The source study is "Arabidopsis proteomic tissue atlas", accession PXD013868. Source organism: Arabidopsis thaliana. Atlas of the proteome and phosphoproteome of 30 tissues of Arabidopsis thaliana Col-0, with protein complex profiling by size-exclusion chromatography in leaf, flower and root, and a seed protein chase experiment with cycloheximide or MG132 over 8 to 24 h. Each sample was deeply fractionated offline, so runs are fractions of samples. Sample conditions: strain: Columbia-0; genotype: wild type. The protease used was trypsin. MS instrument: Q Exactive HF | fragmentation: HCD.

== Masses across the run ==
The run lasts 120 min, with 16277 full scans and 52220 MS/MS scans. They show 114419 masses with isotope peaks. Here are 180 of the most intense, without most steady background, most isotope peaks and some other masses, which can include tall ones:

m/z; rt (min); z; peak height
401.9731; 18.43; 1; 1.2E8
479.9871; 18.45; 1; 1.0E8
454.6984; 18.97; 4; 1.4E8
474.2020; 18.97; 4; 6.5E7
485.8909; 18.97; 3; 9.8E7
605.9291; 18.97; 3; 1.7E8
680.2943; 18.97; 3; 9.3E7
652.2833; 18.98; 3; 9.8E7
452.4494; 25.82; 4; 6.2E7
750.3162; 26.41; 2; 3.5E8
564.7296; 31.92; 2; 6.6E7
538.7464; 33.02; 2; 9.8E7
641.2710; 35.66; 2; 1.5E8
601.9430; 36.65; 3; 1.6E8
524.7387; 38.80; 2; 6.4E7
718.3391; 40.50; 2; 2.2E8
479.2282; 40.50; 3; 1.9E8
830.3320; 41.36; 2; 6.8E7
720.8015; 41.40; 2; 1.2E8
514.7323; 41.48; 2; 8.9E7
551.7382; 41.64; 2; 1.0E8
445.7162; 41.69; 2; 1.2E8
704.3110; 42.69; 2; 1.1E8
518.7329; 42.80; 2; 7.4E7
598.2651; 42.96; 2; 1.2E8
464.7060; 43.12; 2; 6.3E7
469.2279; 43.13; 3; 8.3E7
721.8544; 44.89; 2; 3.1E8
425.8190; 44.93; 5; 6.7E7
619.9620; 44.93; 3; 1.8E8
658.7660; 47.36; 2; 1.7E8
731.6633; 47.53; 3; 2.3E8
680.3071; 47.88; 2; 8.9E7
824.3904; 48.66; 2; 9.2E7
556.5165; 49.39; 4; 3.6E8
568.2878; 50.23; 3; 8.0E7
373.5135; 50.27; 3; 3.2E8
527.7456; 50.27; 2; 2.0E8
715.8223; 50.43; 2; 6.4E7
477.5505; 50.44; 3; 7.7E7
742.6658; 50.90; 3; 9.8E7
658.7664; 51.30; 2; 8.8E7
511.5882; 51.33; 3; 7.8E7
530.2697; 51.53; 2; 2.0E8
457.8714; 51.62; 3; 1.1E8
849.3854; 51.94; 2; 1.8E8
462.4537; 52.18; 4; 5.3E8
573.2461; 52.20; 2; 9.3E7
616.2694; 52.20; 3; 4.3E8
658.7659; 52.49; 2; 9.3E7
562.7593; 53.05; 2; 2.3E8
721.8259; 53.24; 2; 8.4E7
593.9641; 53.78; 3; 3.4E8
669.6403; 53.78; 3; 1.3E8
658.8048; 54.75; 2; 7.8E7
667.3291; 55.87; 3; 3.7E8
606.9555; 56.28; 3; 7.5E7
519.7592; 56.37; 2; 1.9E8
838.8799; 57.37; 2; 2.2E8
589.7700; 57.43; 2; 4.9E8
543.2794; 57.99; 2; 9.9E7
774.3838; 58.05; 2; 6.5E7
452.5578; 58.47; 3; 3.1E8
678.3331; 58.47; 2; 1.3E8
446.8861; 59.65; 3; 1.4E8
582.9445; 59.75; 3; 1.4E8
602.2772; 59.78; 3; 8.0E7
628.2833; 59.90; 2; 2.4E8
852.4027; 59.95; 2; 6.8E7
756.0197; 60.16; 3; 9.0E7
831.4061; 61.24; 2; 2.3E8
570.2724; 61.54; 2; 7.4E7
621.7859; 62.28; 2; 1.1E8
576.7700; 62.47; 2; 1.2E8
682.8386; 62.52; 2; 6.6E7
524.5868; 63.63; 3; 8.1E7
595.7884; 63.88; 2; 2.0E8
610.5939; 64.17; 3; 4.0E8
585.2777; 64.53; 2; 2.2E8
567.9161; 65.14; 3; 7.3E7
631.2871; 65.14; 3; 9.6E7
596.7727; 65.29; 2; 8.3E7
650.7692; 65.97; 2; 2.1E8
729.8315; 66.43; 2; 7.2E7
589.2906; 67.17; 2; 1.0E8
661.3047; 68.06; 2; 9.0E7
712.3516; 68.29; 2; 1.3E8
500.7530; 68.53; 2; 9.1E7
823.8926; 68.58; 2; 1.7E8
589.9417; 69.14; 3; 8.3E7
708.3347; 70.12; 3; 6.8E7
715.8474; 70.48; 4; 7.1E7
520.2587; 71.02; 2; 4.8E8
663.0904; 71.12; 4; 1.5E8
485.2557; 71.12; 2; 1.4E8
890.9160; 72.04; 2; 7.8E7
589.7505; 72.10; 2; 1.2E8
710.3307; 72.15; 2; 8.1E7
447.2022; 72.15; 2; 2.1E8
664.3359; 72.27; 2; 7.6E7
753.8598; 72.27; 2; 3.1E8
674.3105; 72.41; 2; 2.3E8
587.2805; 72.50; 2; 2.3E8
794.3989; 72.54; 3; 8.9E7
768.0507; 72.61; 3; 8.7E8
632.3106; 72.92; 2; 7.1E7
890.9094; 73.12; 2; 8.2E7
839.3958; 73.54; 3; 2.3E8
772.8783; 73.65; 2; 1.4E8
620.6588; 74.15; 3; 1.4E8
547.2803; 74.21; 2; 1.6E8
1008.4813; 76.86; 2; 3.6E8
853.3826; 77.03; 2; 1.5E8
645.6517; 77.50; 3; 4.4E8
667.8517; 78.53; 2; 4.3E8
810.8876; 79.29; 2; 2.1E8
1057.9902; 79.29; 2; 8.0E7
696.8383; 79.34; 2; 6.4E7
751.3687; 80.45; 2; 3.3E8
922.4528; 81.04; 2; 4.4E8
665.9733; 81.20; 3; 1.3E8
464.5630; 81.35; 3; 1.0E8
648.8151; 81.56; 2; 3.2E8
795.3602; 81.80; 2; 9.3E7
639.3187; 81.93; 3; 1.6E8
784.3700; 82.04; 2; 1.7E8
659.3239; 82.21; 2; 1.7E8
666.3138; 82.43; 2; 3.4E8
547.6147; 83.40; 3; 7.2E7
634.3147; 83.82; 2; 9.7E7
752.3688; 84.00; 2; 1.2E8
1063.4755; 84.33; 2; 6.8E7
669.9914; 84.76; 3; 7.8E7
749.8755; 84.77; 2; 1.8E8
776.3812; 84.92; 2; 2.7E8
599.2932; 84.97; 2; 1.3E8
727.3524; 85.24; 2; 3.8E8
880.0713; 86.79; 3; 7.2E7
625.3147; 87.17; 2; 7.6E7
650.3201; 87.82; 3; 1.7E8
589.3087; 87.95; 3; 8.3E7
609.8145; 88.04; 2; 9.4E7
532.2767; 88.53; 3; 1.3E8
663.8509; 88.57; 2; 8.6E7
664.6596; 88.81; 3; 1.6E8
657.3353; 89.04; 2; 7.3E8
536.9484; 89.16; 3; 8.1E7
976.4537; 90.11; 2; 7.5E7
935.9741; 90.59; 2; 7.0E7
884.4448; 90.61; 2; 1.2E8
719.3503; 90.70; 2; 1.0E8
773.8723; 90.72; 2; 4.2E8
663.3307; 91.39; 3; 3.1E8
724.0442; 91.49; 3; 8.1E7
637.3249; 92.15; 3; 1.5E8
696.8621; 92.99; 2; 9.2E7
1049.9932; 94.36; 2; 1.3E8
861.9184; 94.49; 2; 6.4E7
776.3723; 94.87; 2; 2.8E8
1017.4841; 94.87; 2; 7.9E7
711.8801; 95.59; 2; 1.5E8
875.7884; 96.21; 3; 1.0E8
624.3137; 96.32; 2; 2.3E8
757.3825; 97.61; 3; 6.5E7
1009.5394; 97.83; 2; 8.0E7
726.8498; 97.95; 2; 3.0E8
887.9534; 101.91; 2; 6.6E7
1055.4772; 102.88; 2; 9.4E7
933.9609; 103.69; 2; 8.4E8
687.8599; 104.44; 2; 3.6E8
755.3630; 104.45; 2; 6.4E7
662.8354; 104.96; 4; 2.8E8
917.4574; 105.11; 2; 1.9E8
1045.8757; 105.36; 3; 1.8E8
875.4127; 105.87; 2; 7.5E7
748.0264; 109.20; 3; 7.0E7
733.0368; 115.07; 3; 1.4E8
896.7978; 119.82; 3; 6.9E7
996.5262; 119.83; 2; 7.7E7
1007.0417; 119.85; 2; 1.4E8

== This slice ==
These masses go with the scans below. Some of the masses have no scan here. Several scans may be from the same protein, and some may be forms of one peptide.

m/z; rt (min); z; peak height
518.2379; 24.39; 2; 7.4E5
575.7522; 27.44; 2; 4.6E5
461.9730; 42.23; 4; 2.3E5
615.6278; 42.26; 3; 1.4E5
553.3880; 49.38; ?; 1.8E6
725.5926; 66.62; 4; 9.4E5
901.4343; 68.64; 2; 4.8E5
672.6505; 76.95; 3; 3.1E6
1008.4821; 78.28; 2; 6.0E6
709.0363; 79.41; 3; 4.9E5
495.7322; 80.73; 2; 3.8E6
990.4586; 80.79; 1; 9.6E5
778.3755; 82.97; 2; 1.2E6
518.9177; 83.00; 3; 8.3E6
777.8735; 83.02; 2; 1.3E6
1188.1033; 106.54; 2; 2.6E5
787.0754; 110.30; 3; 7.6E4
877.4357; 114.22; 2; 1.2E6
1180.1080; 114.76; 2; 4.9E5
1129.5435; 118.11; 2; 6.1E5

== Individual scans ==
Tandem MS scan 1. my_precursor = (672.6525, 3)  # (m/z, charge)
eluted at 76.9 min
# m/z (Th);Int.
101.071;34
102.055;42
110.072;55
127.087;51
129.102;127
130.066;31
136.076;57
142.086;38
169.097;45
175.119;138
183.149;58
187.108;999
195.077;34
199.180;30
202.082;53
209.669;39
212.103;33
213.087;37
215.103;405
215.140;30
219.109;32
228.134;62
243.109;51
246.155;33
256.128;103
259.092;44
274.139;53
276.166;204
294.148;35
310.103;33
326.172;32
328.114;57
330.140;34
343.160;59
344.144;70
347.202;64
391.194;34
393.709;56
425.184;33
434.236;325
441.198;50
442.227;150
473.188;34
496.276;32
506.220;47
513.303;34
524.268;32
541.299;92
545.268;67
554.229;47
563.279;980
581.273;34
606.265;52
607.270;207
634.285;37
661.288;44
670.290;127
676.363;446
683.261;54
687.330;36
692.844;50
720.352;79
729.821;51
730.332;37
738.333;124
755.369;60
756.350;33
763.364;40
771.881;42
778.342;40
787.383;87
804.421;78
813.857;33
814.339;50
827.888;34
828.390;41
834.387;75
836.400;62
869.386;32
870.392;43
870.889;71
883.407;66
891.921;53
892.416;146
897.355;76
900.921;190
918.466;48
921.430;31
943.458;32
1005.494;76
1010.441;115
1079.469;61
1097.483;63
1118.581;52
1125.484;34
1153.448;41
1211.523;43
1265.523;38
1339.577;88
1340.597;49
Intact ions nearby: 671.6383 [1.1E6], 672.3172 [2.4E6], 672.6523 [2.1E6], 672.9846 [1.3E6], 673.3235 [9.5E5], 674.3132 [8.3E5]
Suggested sequence: VDLNVPLDDNSNITDDTR (confidence 99%)
Matched peaks: 175.119 y1 | 187.108 a2 | 215.103 b2 | 276.166 y2 | 326.172 internal PLD | 343.160 internal DLN | 391.194 y3 | 441.198 internal PLDD | 442.227 b4 | 506.220 y4 | 513.303 a5 | 524.268 b5-NH3 | 541.299 b5 | 607.270 y5 | 720.352 y6 | 729.821 y13-NH3(2+) | 738.333 y13(2+) | 834.387 y7 | 921.430 y8 | 1265.523 y11
Likely interfering peptide: DVEESAHELSNQIESTAR/3 at m/z 672.32, with 246.155 y2 | 344.144 b3 | 347.202 y3 | 434.236 y4 | 473.188 b4 | 563.279 y5 | 676.363 y6 | 804.421 y7 | 897.355 b8 | 918.466 y8 | 1005.494 y9 | 1010.441 b9 | 1118.581 y10 | 1211.523 b11 | 1339.577 b12

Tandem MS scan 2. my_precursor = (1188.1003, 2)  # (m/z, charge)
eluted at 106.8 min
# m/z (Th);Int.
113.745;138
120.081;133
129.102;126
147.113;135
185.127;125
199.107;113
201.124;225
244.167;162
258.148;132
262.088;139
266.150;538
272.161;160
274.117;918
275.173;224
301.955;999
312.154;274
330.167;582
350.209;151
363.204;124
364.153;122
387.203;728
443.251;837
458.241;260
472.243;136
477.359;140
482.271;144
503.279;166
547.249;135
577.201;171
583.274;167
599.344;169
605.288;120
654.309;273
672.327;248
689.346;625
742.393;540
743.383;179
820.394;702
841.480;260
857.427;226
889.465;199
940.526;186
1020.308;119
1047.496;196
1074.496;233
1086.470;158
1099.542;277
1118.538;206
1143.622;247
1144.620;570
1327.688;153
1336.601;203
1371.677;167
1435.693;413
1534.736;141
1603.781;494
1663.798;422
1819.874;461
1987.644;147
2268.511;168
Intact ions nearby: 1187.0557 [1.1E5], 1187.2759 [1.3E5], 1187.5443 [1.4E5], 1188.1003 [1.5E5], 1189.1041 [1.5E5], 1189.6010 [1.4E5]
Suggested sequence: LSELLGVEVVM[Oxidation]ANDSIGEEVQK (confidence 99%)
Matched peaks: 129.102 y1-H2O | 147.113 y1 | 201.124 b2 | 258.148 y2-NH3 | 275.173 y2 | 312.154 b3-H2O | 330.167 b3 | 443.251 b4 | 503.279 y4 | 672.327 y6-NH3 | 689.346 y6 | 841.480 b8 | 889.465 y8 | 940.526 b9 | 1118.538 y10 | 1336.601 y12 | 1371.677 y13-CH4SO | 1435.693 y13 | 1534.736 y14 | 1663.798 y15 | 1819.874 y17

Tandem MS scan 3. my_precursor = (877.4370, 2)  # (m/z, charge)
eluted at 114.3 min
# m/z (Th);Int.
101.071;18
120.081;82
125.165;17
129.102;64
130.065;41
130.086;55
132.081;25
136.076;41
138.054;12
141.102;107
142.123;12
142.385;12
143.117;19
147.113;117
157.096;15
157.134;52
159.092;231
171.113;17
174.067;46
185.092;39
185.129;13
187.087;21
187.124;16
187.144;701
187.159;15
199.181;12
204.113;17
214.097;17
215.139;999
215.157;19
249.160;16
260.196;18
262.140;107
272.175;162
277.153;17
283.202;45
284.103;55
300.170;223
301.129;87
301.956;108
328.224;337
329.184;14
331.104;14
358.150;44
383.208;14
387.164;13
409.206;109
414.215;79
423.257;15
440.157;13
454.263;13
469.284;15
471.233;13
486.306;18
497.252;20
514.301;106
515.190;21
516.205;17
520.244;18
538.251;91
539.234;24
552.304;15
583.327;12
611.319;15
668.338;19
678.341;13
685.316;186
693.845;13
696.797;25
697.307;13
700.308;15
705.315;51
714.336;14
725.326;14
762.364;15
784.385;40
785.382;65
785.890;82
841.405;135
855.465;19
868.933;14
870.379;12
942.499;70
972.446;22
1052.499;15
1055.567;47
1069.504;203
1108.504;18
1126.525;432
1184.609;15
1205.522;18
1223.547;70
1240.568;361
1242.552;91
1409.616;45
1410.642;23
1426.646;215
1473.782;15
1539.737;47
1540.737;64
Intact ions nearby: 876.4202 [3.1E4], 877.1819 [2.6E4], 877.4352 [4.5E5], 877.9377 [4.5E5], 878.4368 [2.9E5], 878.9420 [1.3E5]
Suggested sequence: TIIWNGPMGVFEFDK (confidence 99%)
Matched peaks: 120.081 imm(F) | 129.102 y1-H2O | 130.086 y1-NH3 | 147.113 y1 | 157.096 internal GV | 159.092 imm(W) | 187.144 a2 | 215.139 b2 | 262.140 y2 | 272.175 internal IW-CO | 300.170 internal IW | 301.129 internal WN | 328.224 b3 | 358.150 internal WNG | 409.206 y3 | 414.215 internal IWN | 471.233 internal IWNG | 486.306 a4 | 514.301 b4 | 520.244 y4-H2O | 538.251 y4 | 611.319 b5-NH3 | 668.338 b6-NH3 | 685.316 y5 | 705.315 y12-NH3(2+) | 784.385 y6 | 841.405 y7 | 972.446 y8 | 1069.504 y9 | 1108.504 y10-H2O | 1126.525 y10 | 1223.547 y11-NH3 | 1240.568 y11 | 1409.616 y12-NH3 | 1426.646 y12 | 1539.737 y13 | 1540.737 y13 M+1

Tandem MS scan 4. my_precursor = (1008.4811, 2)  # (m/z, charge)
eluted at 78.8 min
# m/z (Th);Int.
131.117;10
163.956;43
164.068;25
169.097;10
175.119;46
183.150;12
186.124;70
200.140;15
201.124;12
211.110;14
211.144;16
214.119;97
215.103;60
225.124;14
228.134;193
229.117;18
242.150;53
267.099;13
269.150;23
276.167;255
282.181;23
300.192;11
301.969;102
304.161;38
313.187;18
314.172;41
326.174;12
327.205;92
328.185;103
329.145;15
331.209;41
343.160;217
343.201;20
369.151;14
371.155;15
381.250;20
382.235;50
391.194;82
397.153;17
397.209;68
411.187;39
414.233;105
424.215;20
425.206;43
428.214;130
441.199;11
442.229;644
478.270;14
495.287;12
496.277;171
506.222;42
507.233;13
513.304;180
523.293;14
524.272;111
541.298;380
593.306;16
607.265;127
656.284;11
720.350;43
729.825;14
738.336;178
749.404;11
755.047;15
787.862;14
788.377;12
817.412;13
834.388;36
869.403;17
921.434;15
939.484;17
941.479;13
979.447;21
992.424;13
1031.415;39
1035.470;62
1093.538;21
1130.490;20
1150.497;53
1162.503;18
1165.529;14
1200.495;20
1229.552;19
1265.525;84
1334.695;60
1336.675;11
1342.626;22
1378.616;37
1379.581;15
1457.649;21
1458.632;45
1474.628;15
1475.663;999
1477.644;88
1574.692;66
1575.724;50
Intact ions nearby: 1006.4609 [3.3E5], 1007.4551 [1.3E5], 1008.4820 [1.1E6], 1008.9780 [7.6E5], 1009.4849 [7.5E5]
Same neutral mass as scan 1, in a different charge state, but 2 min later. Recurring here: that scan's y3, y4, y5, y6, y7, y8, y11 and y13(2+).
Suggested sequence: VDLNVPLDDNSNITDDTR (confidence 99%)
Matched peaks: 175.119 y1 | 183.150 internal PL-CO | 186.124 internal NV-CO | 200.140 internal LN-CO | 201.124 internal DL-CO | 211.144 internal PL | 214.119 internal NV | 215.103 b2 | 228.134 internal LN | 229.117 internal DL | 276.167 y2 | 300.192 a3 | 327.205 internal LNV | 328.185 b3 | 343.160 internal DLN | 391.194 y3 | 414.233 a4 | 424.215 b4-H2O | 425.206 b4-NH3 | 441.199 internal PLDD | 442.229 b4 | 506.222 y4 | 513.304 a5 | 523.293 b5-H2O | 524.272 b5-NH3 | 541.298 b5 | 607.265 y5 | 720.350 y6 | 729.825 y13-NH3(2+) | 738.336 y13(2+) | 787.862 y14(2+) | 834.388 y7 | 921.434 y8 | 1035.470 y9 | 1150.497 y10 | 1165.529 b11-NH3 | 1265.525 y11 | 1378.616 y12 | 1457.649 y13-H2O | 1458.632 y13-NH3 | 1475.663 y13

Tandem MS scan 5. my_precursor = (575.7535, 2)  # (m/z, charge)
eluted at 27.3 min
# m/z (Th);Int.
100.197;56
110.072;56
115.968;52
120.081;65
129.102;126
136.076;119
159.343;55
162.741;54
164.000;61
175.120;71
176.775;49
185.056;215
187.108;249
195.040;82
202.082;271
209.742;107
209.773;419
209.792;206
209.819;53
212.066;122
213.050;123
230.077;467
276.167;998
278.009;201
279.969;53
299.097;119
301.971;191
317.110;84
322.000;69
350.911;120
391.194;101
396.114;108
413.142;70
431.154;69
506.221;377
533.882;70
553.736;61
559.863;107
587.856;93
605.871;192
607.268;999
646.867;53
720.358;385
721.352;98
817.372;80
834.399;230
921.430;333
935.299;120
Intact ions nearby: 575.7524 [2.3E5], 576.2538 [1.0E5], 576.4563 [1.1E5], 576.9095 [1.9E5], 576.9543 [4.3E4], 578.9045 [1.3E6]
Against scan 1, the neutral mass is about 865.44 Da lighter. Recurring here: scan 1's y1, y2, y3, y4, y5, y6, y7 and y8.
Suggested sequence: DNSNITDDTR (confidence 99%)
Matched peaks: 175.120 y1 | 202.082 a2 | 212.066 b2-H2O | 213.050 b2-NH3 | 230.077 b2 | 276.167 y2 | 299.097 b3-H2O | 317.110 b3 | 391.194 y3 | 413.142 b4-H2O | 431.154 b4 | 506.221 y4 | 607.268 y5 | 720.358 y6 | 817.372 y7-NH3 | 834.399 y7 | 921.430 y8

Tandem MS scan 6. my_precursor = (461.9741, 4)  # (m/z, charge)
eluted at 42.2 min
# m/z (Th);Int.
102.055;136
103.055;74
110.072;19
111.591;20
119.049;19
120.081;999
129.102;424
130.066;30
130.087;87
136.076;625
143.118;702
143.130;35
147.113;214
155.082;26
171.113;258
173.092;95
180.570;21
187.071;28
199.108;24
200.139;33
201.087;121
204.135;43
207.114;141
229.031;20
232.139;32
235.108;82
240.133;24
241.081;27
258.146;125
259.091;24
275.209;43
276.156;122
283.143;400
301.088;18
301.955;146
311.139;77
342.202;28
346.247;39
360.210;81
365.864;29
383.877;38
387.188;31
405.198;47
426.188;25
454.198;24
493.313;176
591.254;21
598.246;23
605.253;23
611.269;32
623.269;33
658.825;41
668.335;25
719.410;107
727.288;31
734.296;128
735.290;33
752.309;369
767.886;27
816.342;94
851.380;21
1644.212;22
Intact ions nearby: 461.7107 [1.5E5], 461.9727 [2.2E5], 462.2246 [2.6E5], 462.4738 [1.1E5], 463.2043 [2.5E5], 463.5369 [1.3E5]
Suggested sequence: FYAEEEKNDPEFAKK (confidence 90%)
Matched peaks: 102.055 imm(E) | 120.081 imm(F) | 129.102 y1-H2O | 130.087 y1-NH3 | 136.076 imm(Y) | 147.113 y1 | 173.092 internal AE-CO | 200.139 internal AK | 201.087 internal AE | 207.114 internal YA-CO | 235.108 internal YA | 240.133 internal EK-H2O | 241.081 internal EE-H2O | 258.146 internal EK | 259.091 internal EE | 275.209 y2 | 283.143 a2 | 311.139 b2 | 346.247 y3 | 360.210 y6(2+) | 387.188 internal EEK | 493.313 y4 | 658.825 y11-H2O(2+) | 719.410 y6 | 767.886 y13(2+)

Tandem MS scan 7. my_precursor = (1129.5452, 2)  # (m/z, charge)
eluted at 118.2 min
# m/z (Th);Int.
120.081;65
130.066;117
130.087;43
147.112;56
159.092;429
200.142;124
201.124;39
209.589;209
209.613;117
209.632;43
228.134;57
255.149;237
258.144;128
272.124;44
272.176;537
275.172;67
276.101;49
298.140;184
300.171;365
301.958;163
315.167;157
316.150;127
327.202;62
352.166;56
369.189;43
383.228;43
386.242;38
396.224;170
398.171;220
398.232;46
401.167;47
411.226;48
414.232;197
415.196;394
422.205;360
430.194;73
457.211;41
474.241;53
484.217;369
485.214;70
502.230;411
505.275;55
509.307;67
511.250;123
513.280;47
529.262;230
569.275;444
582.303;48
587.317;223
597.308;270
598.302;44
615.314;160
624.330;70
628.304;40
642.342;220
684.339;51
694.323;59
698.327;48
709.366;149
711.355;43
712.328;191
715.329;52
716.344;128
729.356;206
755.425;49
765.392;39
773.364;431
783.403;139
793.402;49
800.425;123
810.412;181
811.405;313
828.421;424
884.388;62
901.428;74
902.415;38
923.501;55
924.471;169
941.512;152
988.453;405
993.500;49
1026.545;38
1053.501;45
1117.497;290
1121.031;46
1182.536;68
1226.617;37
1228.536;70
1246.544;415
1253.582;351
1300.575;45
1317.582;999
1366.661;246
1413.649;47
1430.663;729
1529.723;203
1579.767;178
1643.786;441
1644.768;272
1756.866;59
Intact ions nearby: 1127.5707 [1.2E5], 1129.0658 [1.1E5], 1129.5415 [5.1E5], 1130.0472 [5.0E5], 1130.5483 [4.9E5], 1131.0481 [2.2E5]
Suggested sequence: WLDSINVIAEESQGFFM[Oxidation]QK (confidence 99%)
Matched peaks: 120.081 imm(F) | 130.087 y1-NH3 | 147.112 y1 | 159.092 imm(W) | 201.124 internal SI | 228.134 internal IN | 258.144 y2-NH3 | 272.176 a2 | 275.172 y2 | 276.101 internal M[Oxidation]Q | 298.140 internal LDS-H2O | 300.171 b2 | 315.167 internal SIN | 316.150 internal LDS | 327.202 internal INV | 352.166 internal GFF | 414.232 internal SINV | 415.196 b3 | 422.205 y3 | 430.194 internal DSIN | 484.217 b4-H2O | 502.230 b4 | 505.275 y4-CH4SO | 569.275 y4 | 587.317 a5 | 597.308 b5-H2O | 615.314 b5 | 709.366 y6-CH4SO | 711.355 b6-H2O | 712.328 b6-NH3 | 716.344 y5 | 729.356 b6 | 773.364 y6 | 800.425 a7 | 810.412 b7-H2O | 811.405 b7-NH3 | 828.421 b7 | 884.388 y7-NH3 | 901.428 y7 | 923.501 b8-H2O | 924.471 b8-NH3 | 941.512 b8 | 988.453 y8 | 1053.501 y9-CH4SO | 1117.497 y9 | 1121.031 precursor-NH3(2+) | 1182.536 y10-CH4SO | 1228.536 y10-H2O | 1246.544 y10 | 1253.582 y11-CH4SO | 1317.582 y11 | 1366.661 y12-CH4SO | 1413.649 y12-NH3 | 1430.663 y12 | 1529.723 y13 | 1579.767 y14-CH4SO | 1643.786 y14 | 1756.866 y15

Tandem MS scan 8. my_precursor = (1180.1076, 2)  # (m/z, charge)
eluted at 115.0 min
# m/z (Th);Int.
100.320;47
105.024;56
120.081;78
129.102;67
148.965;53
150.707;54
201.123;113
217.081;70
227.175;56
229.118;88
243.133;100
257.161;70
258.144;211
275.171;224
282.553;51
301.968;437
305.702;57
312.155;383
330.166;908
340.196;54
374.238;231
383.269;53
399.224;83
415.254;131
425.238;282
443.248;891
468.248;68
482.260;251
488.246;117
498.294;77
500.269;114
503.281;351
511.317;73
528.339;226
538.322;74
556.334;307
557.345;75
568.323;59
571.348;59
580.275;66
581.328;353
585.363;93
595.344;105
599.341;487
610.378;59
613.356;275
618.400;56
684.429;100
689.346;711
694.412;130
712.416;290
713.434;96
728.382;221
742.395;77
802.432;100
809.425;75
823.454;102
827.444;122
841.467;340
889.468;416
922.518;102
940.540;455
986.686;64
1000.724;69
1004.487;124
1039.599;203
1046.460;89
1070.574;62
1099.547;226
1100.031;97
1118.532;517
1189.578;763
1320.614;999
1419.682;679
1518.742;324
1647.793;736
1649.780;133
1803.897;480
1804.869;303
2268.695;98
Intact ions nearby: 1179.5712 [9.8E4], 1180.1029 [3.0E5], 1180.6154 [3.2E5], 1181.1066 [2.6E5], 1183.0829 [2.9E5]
Compared with scan 2, this peptide measures about 15.99 Da lighter. Recurring here: that scan's b4, b8, b9, y2, y4, y6, y8 and y10. Shifted by that mass: scan 2's y12 to 1320.614, y13 to 1419.682, y14 to 1518.742, y15 to 1647.793, y17 to 1803.897.
Suggested sequence: LSELLGVEVVMANDSIGEEVQK (confidence 99%)
Matched peaks: 129.102 y1-H2O | 201.123 b2 | 217.081 internal SE | 227.175 internal LL | 229.118 internal VE | 243.133 internal EL | 257.161 y2-H2O | 258.144 y2-NH3 | 275.171 y2 | 312.155 b3-H2O | 330.166 b3 | 374.238 y3 | 399.224 internal LGVE | 415.254 a4 | 425.238 b4-H2O | 443.248 b4 | 503.281 y4 | 528.339 a5 | 538.322 b5-H2O | 556.334 b5 | 585.363 a6 | 595.344 b6-H2O | 613.356 b6 | 684.429 a7 | 689.346 y6 | 694.412 b7-H2O | 712.416 b7 | 802.432 y7 | 823.454 b8-H2O | 841.467 b8 | 889.468 y8 | 922.518 b9-H2O | 940.540 b9 | 1004.487 y9 | 1039.599 b10 | 1118.532 y10 | 1189.578 y11 | 1320.614 y12 | 1419.682 y13 | 1518.742 y14 | 1647.793 y15 | 1803.897 y17

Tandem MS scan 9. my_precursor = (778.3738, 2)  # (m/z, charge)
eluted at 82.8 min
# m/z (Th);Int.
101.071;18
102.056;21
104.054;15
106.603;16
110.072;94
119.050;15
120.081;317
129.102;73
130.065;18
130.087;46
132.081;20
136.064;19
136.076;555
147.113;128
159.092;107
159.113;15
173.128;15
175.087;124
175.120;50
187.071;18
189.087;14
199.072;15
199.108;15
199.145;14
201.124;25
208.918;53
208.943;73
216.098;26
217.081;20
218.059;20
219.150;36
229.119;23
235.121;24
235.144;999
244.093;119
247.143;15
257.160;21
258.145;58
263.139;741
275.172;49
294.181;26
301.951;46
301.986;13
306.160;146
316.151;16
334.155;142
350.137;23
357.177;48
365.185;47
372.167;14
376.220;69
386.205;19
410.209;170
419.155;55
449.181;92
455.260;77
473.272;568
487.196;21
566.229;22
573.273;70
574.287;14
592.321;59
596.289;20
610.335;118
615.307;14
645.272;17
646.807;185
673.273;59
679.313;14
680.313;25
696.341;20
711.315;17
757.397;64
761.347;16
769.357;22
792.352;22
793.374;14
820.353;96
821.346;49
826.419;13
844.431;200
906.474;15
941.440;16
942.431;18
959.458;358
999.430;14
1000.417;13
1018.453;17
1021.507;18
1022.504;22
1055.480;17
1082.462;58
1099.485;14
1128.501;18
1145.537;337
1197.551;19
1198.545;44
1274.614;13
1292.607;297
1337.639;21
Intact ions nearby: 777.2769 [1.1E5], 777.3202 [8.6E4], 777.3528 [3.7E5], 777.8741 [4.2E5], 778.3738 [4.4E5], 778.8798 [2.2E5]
Suggested sequence: YVFWDSFHPTQK selected as M+1 (confidence 99%)
Matched peaks: 101.071 imm(Q) | 110.072 imm(H) | 120.081 imm(F) | 129.102 y1-H2O | 130.087 y1-NH3 | 136.076 imm(Y) | 147.113 y1 | 159.092 imm(W) | 199.108 internal PT | 219.150 internal VF-CO | 235.121 internal HP | 235.144 a2 | 247.143 internal VF | 257.160 y2-H2O | 258.145 y2-NH3 | 263.139 b2 | 275.172 y2 | 306.160 internal FW-CO | 334.155 internal FW | 350.137 internal DSF | 372.167 internal SFH | 376.220 y3 | 410.209 b3 | 449.181 internal FWD | 455.260 y4-H2O | 473.272 y4 | 487.196 internal DSFH | 573.273 y9(2+) | 592.321 y5-H2O | 596.289 b4 | 610.335 y5 | 646.807 y10(2+) | 696.341 y11(2+) | 711.315 b5 | 757.397 y6 | 769.357 precursor-NH3(2+) | 826.419 y7-H2O | 844.431 y7 | 941.440 y8-H2O | 942.431 y8-NH3 | 959.458 y8 | 1145.537 y9 | 1292.607 y10

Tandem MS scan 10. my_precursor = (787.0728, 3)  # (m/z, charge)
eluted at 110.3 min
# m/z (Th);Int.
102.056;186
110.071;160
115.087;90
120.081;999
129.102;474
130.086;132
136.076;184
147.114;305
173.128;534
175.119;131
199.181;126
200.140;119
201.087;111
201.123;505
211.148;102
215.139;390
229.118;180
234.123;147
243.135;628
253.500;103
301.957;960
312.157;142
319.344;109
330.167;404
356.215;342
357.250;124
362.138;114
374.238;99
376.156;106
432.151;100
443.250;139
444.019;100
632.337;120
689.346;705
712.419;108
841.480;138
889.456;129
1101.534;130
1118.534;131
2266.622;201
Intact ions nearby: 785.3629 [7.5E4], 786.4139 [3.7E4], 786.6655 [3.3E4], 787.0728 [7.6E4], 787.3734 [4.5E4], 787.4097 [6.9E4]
Same neutral mass as scan 8, at another charge, but 5 min earlier. Recurring here: scan 8's b3, b4, b7, b8, y3, y6, y8 and y10.
Suggested sequence: LSELLGVEVVMANDSIGEEVQK (confidence 99%)
Matched peaks: 102.056 imm(E) | 129.102 y1-H2O | 130.086 y1-NH3 | 147.114 y1 | 173.128 a2 | 201.123 b2 | 229.118 internal VE | 243.135 y4-H2O(2+) | 312.157 b3-H2O | 330.167 b3 | 374.238 y3 | 432.151 internal MAND | 443.250 b4 | 632.337 y5 | 689.346 y6 | 712.419 b7 | 841.480 b8 | 889.456 y8 | 1118.534 y10

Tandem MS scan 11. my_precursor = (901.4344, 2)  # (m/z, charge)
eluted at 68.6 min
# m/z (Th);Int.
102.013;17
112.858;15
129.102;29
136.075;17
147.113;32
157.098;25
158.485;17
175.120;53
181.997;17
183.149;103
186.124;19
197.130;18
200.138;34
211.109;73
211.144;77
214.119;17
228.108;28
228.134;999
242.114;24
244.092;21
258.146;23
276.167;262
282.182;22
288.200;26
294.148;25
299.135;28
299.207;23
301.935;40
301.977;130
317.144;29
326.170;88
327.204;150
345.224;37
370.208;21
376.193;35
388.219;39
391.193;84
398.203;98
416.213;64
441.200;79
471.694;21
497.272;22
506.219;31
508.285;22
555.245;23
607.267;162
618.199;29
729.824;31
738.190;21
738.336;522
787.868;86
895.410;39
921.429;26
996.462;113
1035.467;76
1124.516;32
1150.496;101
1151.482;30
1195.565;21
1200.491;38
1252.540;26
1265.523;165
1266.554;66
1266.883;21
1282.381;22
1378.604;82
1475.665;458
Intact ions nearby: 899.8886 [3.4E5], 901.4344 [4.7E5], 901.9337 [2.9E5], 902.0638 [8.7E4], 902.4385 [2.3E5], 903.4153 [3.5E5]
Against scan 1, this peptide measures about 214.08 Da lighter. Shared peaks include that scan's y1, y2, y3, y4, y5, y8, y11 and y13(2+).
Suggested sequence: LNVPLDDNSNITDDTR (confidence 99%)
Matched peaks: 175.120 y1 | 183.149 internal PL-CO | 186.124 internal NV-CO | 197.130 internal VP | 200.138 a2 | 211.109 b2-NH3 | 211.144 internal PL | 214.119 internal NV | 228.134 b2 | 276.167 y2 | 299.207 a3 | 326.170 internal PLD | 327.204 b3 | 391.193 y3 | 416.213 internal SNIT | 441.200 internal PLDD | 506.219 y4 | 555.245 internal PLDDN | 607.267 y5 | 729.824 y13-NH3(2+) | 738.336 y13(2+) | 787.868 y14(2+) | 921.429 y8 | 1035.467 y9 | 1150.496 y10 | 1265.523 y11 | 1378.604 y12 | 1475.665 y13

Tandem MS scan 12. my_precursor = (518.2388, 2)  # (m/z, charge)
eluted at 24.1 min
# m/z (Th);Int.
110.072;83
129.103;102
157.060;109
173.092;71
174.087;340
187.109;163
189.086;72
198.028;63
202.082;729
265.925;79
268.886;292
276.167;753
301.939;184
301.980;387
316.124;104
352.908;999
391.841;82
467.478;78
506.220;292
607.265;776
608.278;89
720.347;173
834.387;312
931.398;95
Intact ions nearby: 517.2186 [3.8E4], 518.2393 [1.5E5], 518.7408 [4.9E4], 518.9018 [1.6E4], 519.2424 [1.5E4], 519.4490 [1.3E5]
Compared with scan 5, this peptide measures about 115.03 Da lighter. The peaks in common include that scan's y2, y4, y5, y6 and y7. Moved by the same mass: that scan's b3 to 202.082 (b2 here), b4 to 316.124 (b3 here).
Suggested sequence: NSNITDDTR (confidence 99%)
Matched peaks: 174.087 a2 | 202.082 b2 | 276.167 y2 | 316.124 b3 | 506.220 y4 | 607.265 y5 | 720.347 y6 | 834.387 y7

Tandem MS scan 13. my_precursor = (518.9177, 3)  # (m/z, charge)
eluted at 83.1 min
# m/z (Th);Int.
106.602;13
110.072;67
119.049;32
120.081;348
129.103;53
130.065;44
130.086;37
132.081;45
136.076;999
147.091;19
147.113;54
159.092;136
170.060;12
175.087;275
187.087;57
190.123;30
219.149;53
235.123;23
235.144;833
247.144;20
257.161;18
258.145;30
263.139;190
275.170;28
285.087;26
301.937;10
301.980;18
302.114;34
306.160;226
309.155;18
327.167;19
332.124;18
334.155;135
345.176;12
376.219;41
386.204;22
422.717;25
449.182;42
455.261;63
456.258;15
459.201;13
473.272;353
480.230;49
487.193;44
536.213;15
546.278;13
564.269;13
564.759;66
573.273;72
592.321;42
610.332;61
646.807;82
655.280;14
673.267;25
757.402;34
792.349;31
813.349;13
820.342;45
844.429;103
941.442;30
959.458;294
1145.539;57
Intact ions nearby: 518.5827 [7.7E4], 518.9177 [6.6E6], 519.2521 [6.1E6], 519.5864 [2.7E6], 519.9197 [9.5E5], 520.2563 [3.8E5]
Suggested sequence: YVFWDSFHPTQK (confidence 99%)
Matched peaks: 110.072 imm(H) | 120.081 imm(F) | 129.103 y1-H2O | 130.086 y1-NH3 | 136.076 imm(Y) | 147.113 y1 | 159.092 imm(W) | 219.149 internal VF-CO | 235.144 a2 | 247.144 internal VF | 257.161 y2-H2O | 258.145 y2-NH3 | 263.139 b2 | 275.170 y2 | 302.114 internal WD | 306.160 internal FW-CO | 309.155 internal PTQ-H2O | 327.167 internal PTQ | 334.155 internal FW | 376.219 y3 | 422.717 y7(2+) | 449.182 internal FWD | 455.261 y4-H2O | 473.272 y4 | 480.230 y8(2+) | 487.193 internal DSFH | 536.213 internal FWDS | 564.269 y9-H2O(2+) | 564.759 y9-NH3(2+) | 573.273 y9(2+) | 592.321 y5-H2O | 610.332 y5 | 646.807 y10(2+) | 757.402 y6 | 844.429 y7 | 941.442 y8-H2O | 959.458 y8 | 1145.539 y9

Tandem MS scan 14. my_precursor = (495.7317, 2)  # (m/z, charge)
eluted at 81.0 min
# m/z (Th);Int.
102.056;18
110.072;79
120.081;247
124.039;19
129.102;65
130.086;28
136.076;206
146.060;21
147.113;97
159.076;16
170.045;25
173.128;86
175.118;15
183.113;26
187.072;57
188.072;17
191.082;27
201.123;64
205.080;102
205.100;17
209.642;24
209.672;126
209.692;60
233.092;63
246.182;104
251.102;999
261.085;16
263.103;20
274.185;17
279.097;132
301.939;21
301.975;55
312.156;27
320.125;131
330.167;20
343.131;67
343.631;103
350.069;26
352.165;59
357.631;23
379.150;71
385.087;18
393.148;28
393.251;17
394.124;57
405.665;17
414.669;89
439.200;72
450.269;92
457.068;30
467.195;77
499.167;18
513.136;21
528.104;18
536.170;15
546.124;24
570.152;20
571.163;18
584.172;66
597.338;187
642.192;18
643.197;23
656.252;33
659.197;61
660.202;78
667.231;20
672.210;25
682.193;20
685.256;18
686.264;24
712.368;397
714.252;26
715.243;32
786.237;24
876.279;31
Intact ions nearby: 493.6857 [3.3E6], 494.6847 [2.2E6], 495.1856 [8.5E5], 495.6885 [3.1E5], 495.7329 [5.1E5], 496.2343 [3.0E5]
Suggested sequence: DYDFGFVK (confidence 99%)
Matched peaks: 120.081 imm(F) | 129.102 y1-H2O | 130.086 y1-NH3 | 136.076 imm(Y) | 147.113 y1 | 246.182 y2 | 251.102 a2 | 261.085 b2-H2O | 263.103 internal DF | 279.097 b2 | 320.125 internal DFG | 352.165 internal FGF | 393.251 y3 | 394.124 b3 | 450.269 y4 | 467.195 internal DFGF | 597.338 y5 | 712.368 y6

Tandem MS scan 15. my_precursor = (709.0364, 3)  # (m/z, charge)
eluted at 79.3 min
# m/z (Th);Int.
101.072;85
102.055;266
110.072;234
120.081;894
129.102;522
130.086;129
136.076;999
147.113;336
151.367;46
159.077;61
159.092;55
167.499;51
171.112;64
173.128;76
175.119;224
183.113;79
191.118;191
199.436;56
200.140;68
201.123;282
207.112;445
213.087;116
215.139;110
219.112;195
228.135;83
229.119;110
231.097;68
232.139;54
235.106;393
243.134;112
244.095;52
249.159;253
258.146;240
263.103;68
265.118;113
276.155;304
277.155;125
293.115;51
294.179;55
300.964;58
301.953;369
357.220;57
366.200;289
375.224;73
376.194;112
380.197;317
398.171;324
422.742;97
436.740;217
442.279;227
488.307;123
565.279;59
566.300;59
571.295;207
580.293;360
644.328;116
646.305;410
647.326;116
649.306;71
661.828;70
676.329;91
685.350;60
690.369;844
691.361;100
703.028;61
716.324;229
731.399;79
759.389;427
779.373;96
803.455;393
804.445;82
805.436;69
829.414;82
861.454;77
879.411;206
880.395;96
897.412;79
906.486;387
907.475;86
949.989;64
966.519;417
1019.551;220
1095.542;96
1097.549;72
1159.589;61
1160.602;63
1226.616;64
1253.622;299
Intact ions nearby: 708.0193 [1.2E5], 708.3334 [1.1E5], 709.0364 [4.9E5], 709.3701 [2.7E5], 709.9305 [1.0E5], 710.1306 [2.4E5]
Suggested sequence: LNSHGHIIGTEYISDLVEK (confidence 99%)
Matched peaks: 102.055 imm(E) | 110.072 imm(H) | 129.102 y1-H2O | 130.086 y1-NH3 | 136.076 imm(Y) | 147.113 y1 | 159.077 internal GT | 171.112 internal IG | 173.128 internal IS-CO | 183.113 internal IS-H2O | 200.140 a2 | 201.123 internal IS | 213.087 internal TE-H2O | 228.135 b2 | 229.119 internal DL | 231.097 internal TE | 249.159 internal YI-CO | 258.146 y2-H2O | 265.118 internal EY-CO | 276.155 y2 | 277.155 internal YI | 293.115 internal EY | 375.224 y3 | 380.197 b7(2+) | 436.740 b8(2+) | 488.307 y4 | 571.295 b11-H2O(2+) | 580.293 b11(2+) | 646.305 b6 | 661.828 b12(2+) | 690.369 y6 | 703.028 precursor-H2O(3+) | 731.399 y13-H2O(2+) | 759.389 b7 | 803.455 y7 | 966.519 y8 | 1159.589 b11 | 1160.602 b11 M+1 | 1253.622 y11

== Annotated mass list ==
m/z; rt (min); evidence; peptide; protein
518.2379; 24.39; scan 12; NSNITDDTR; PGK3
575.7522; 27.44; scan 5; DNSNITDDTR; PGK3
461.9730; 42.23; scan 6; FYAEEEKNDPEFAKK; PGK3
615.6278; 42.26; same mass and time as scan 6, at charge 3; FYAEEEKNDPEFAKK; PGK3
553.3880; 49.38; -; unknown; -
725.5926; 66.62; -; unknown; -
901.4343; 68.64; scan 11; LNVPLDDNSNITDDTR; PGK3
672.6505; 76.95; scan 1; VDLNVPLDDNSNITDDTR; PGK3
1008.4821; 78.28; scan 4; VDLNVPLDDNSNITDDTR; PGK3
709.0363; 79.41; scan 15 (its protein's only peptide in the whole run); LNSHGHIIGTEYISDLVEK; hypothetical protein (A0A7G2EPN5) (rests on one peptide)
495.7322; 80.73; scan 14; DYDFGFVK; PAP24
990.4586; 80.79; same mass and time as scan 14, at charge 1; DYDFGFVK; PAP24
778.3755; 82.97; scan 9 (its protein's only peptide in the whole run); YVFWDSFHPTQK selected as M+1; At2g04570 (rests on one peptide)
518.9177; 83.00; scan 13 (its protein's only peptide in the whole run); YVFWDSFHPTQK; At2g04570 (rests on one peptide)
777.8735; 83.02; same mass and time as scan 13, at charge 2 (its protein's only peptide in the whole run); YVFWDSFHPTQK; At2g04570 (rests on one peptide)
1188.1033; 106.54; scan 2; LSELLGVEVVM[Oxidation]ANDSIGEEVQK; PGK3
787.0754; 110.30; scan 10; LSELLGVEVVMANDSIGEEVQK; PGK3
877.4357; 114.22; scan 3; TIIWNGPMGVFEFDK; PGK3
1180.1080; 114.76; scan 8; LSELLGVEVVMANDSIGEEVQK; PGK3
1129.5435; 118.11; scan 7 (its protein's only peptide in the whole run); WLDSINVIAEESQGFFM[Oxidation]QK; SOX (rests on one peptide)

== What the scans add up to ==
- Scans 1, 2, 3, 4, 5, 6, 8, 10, 11 and 12: 7 peptides of Phosphoglycerate kinase 3, cytosolic (PGK3, Q9SAJ4). These scans cover residues 24-41, 84-105, 123-137 and 317-331 of its 401 residues.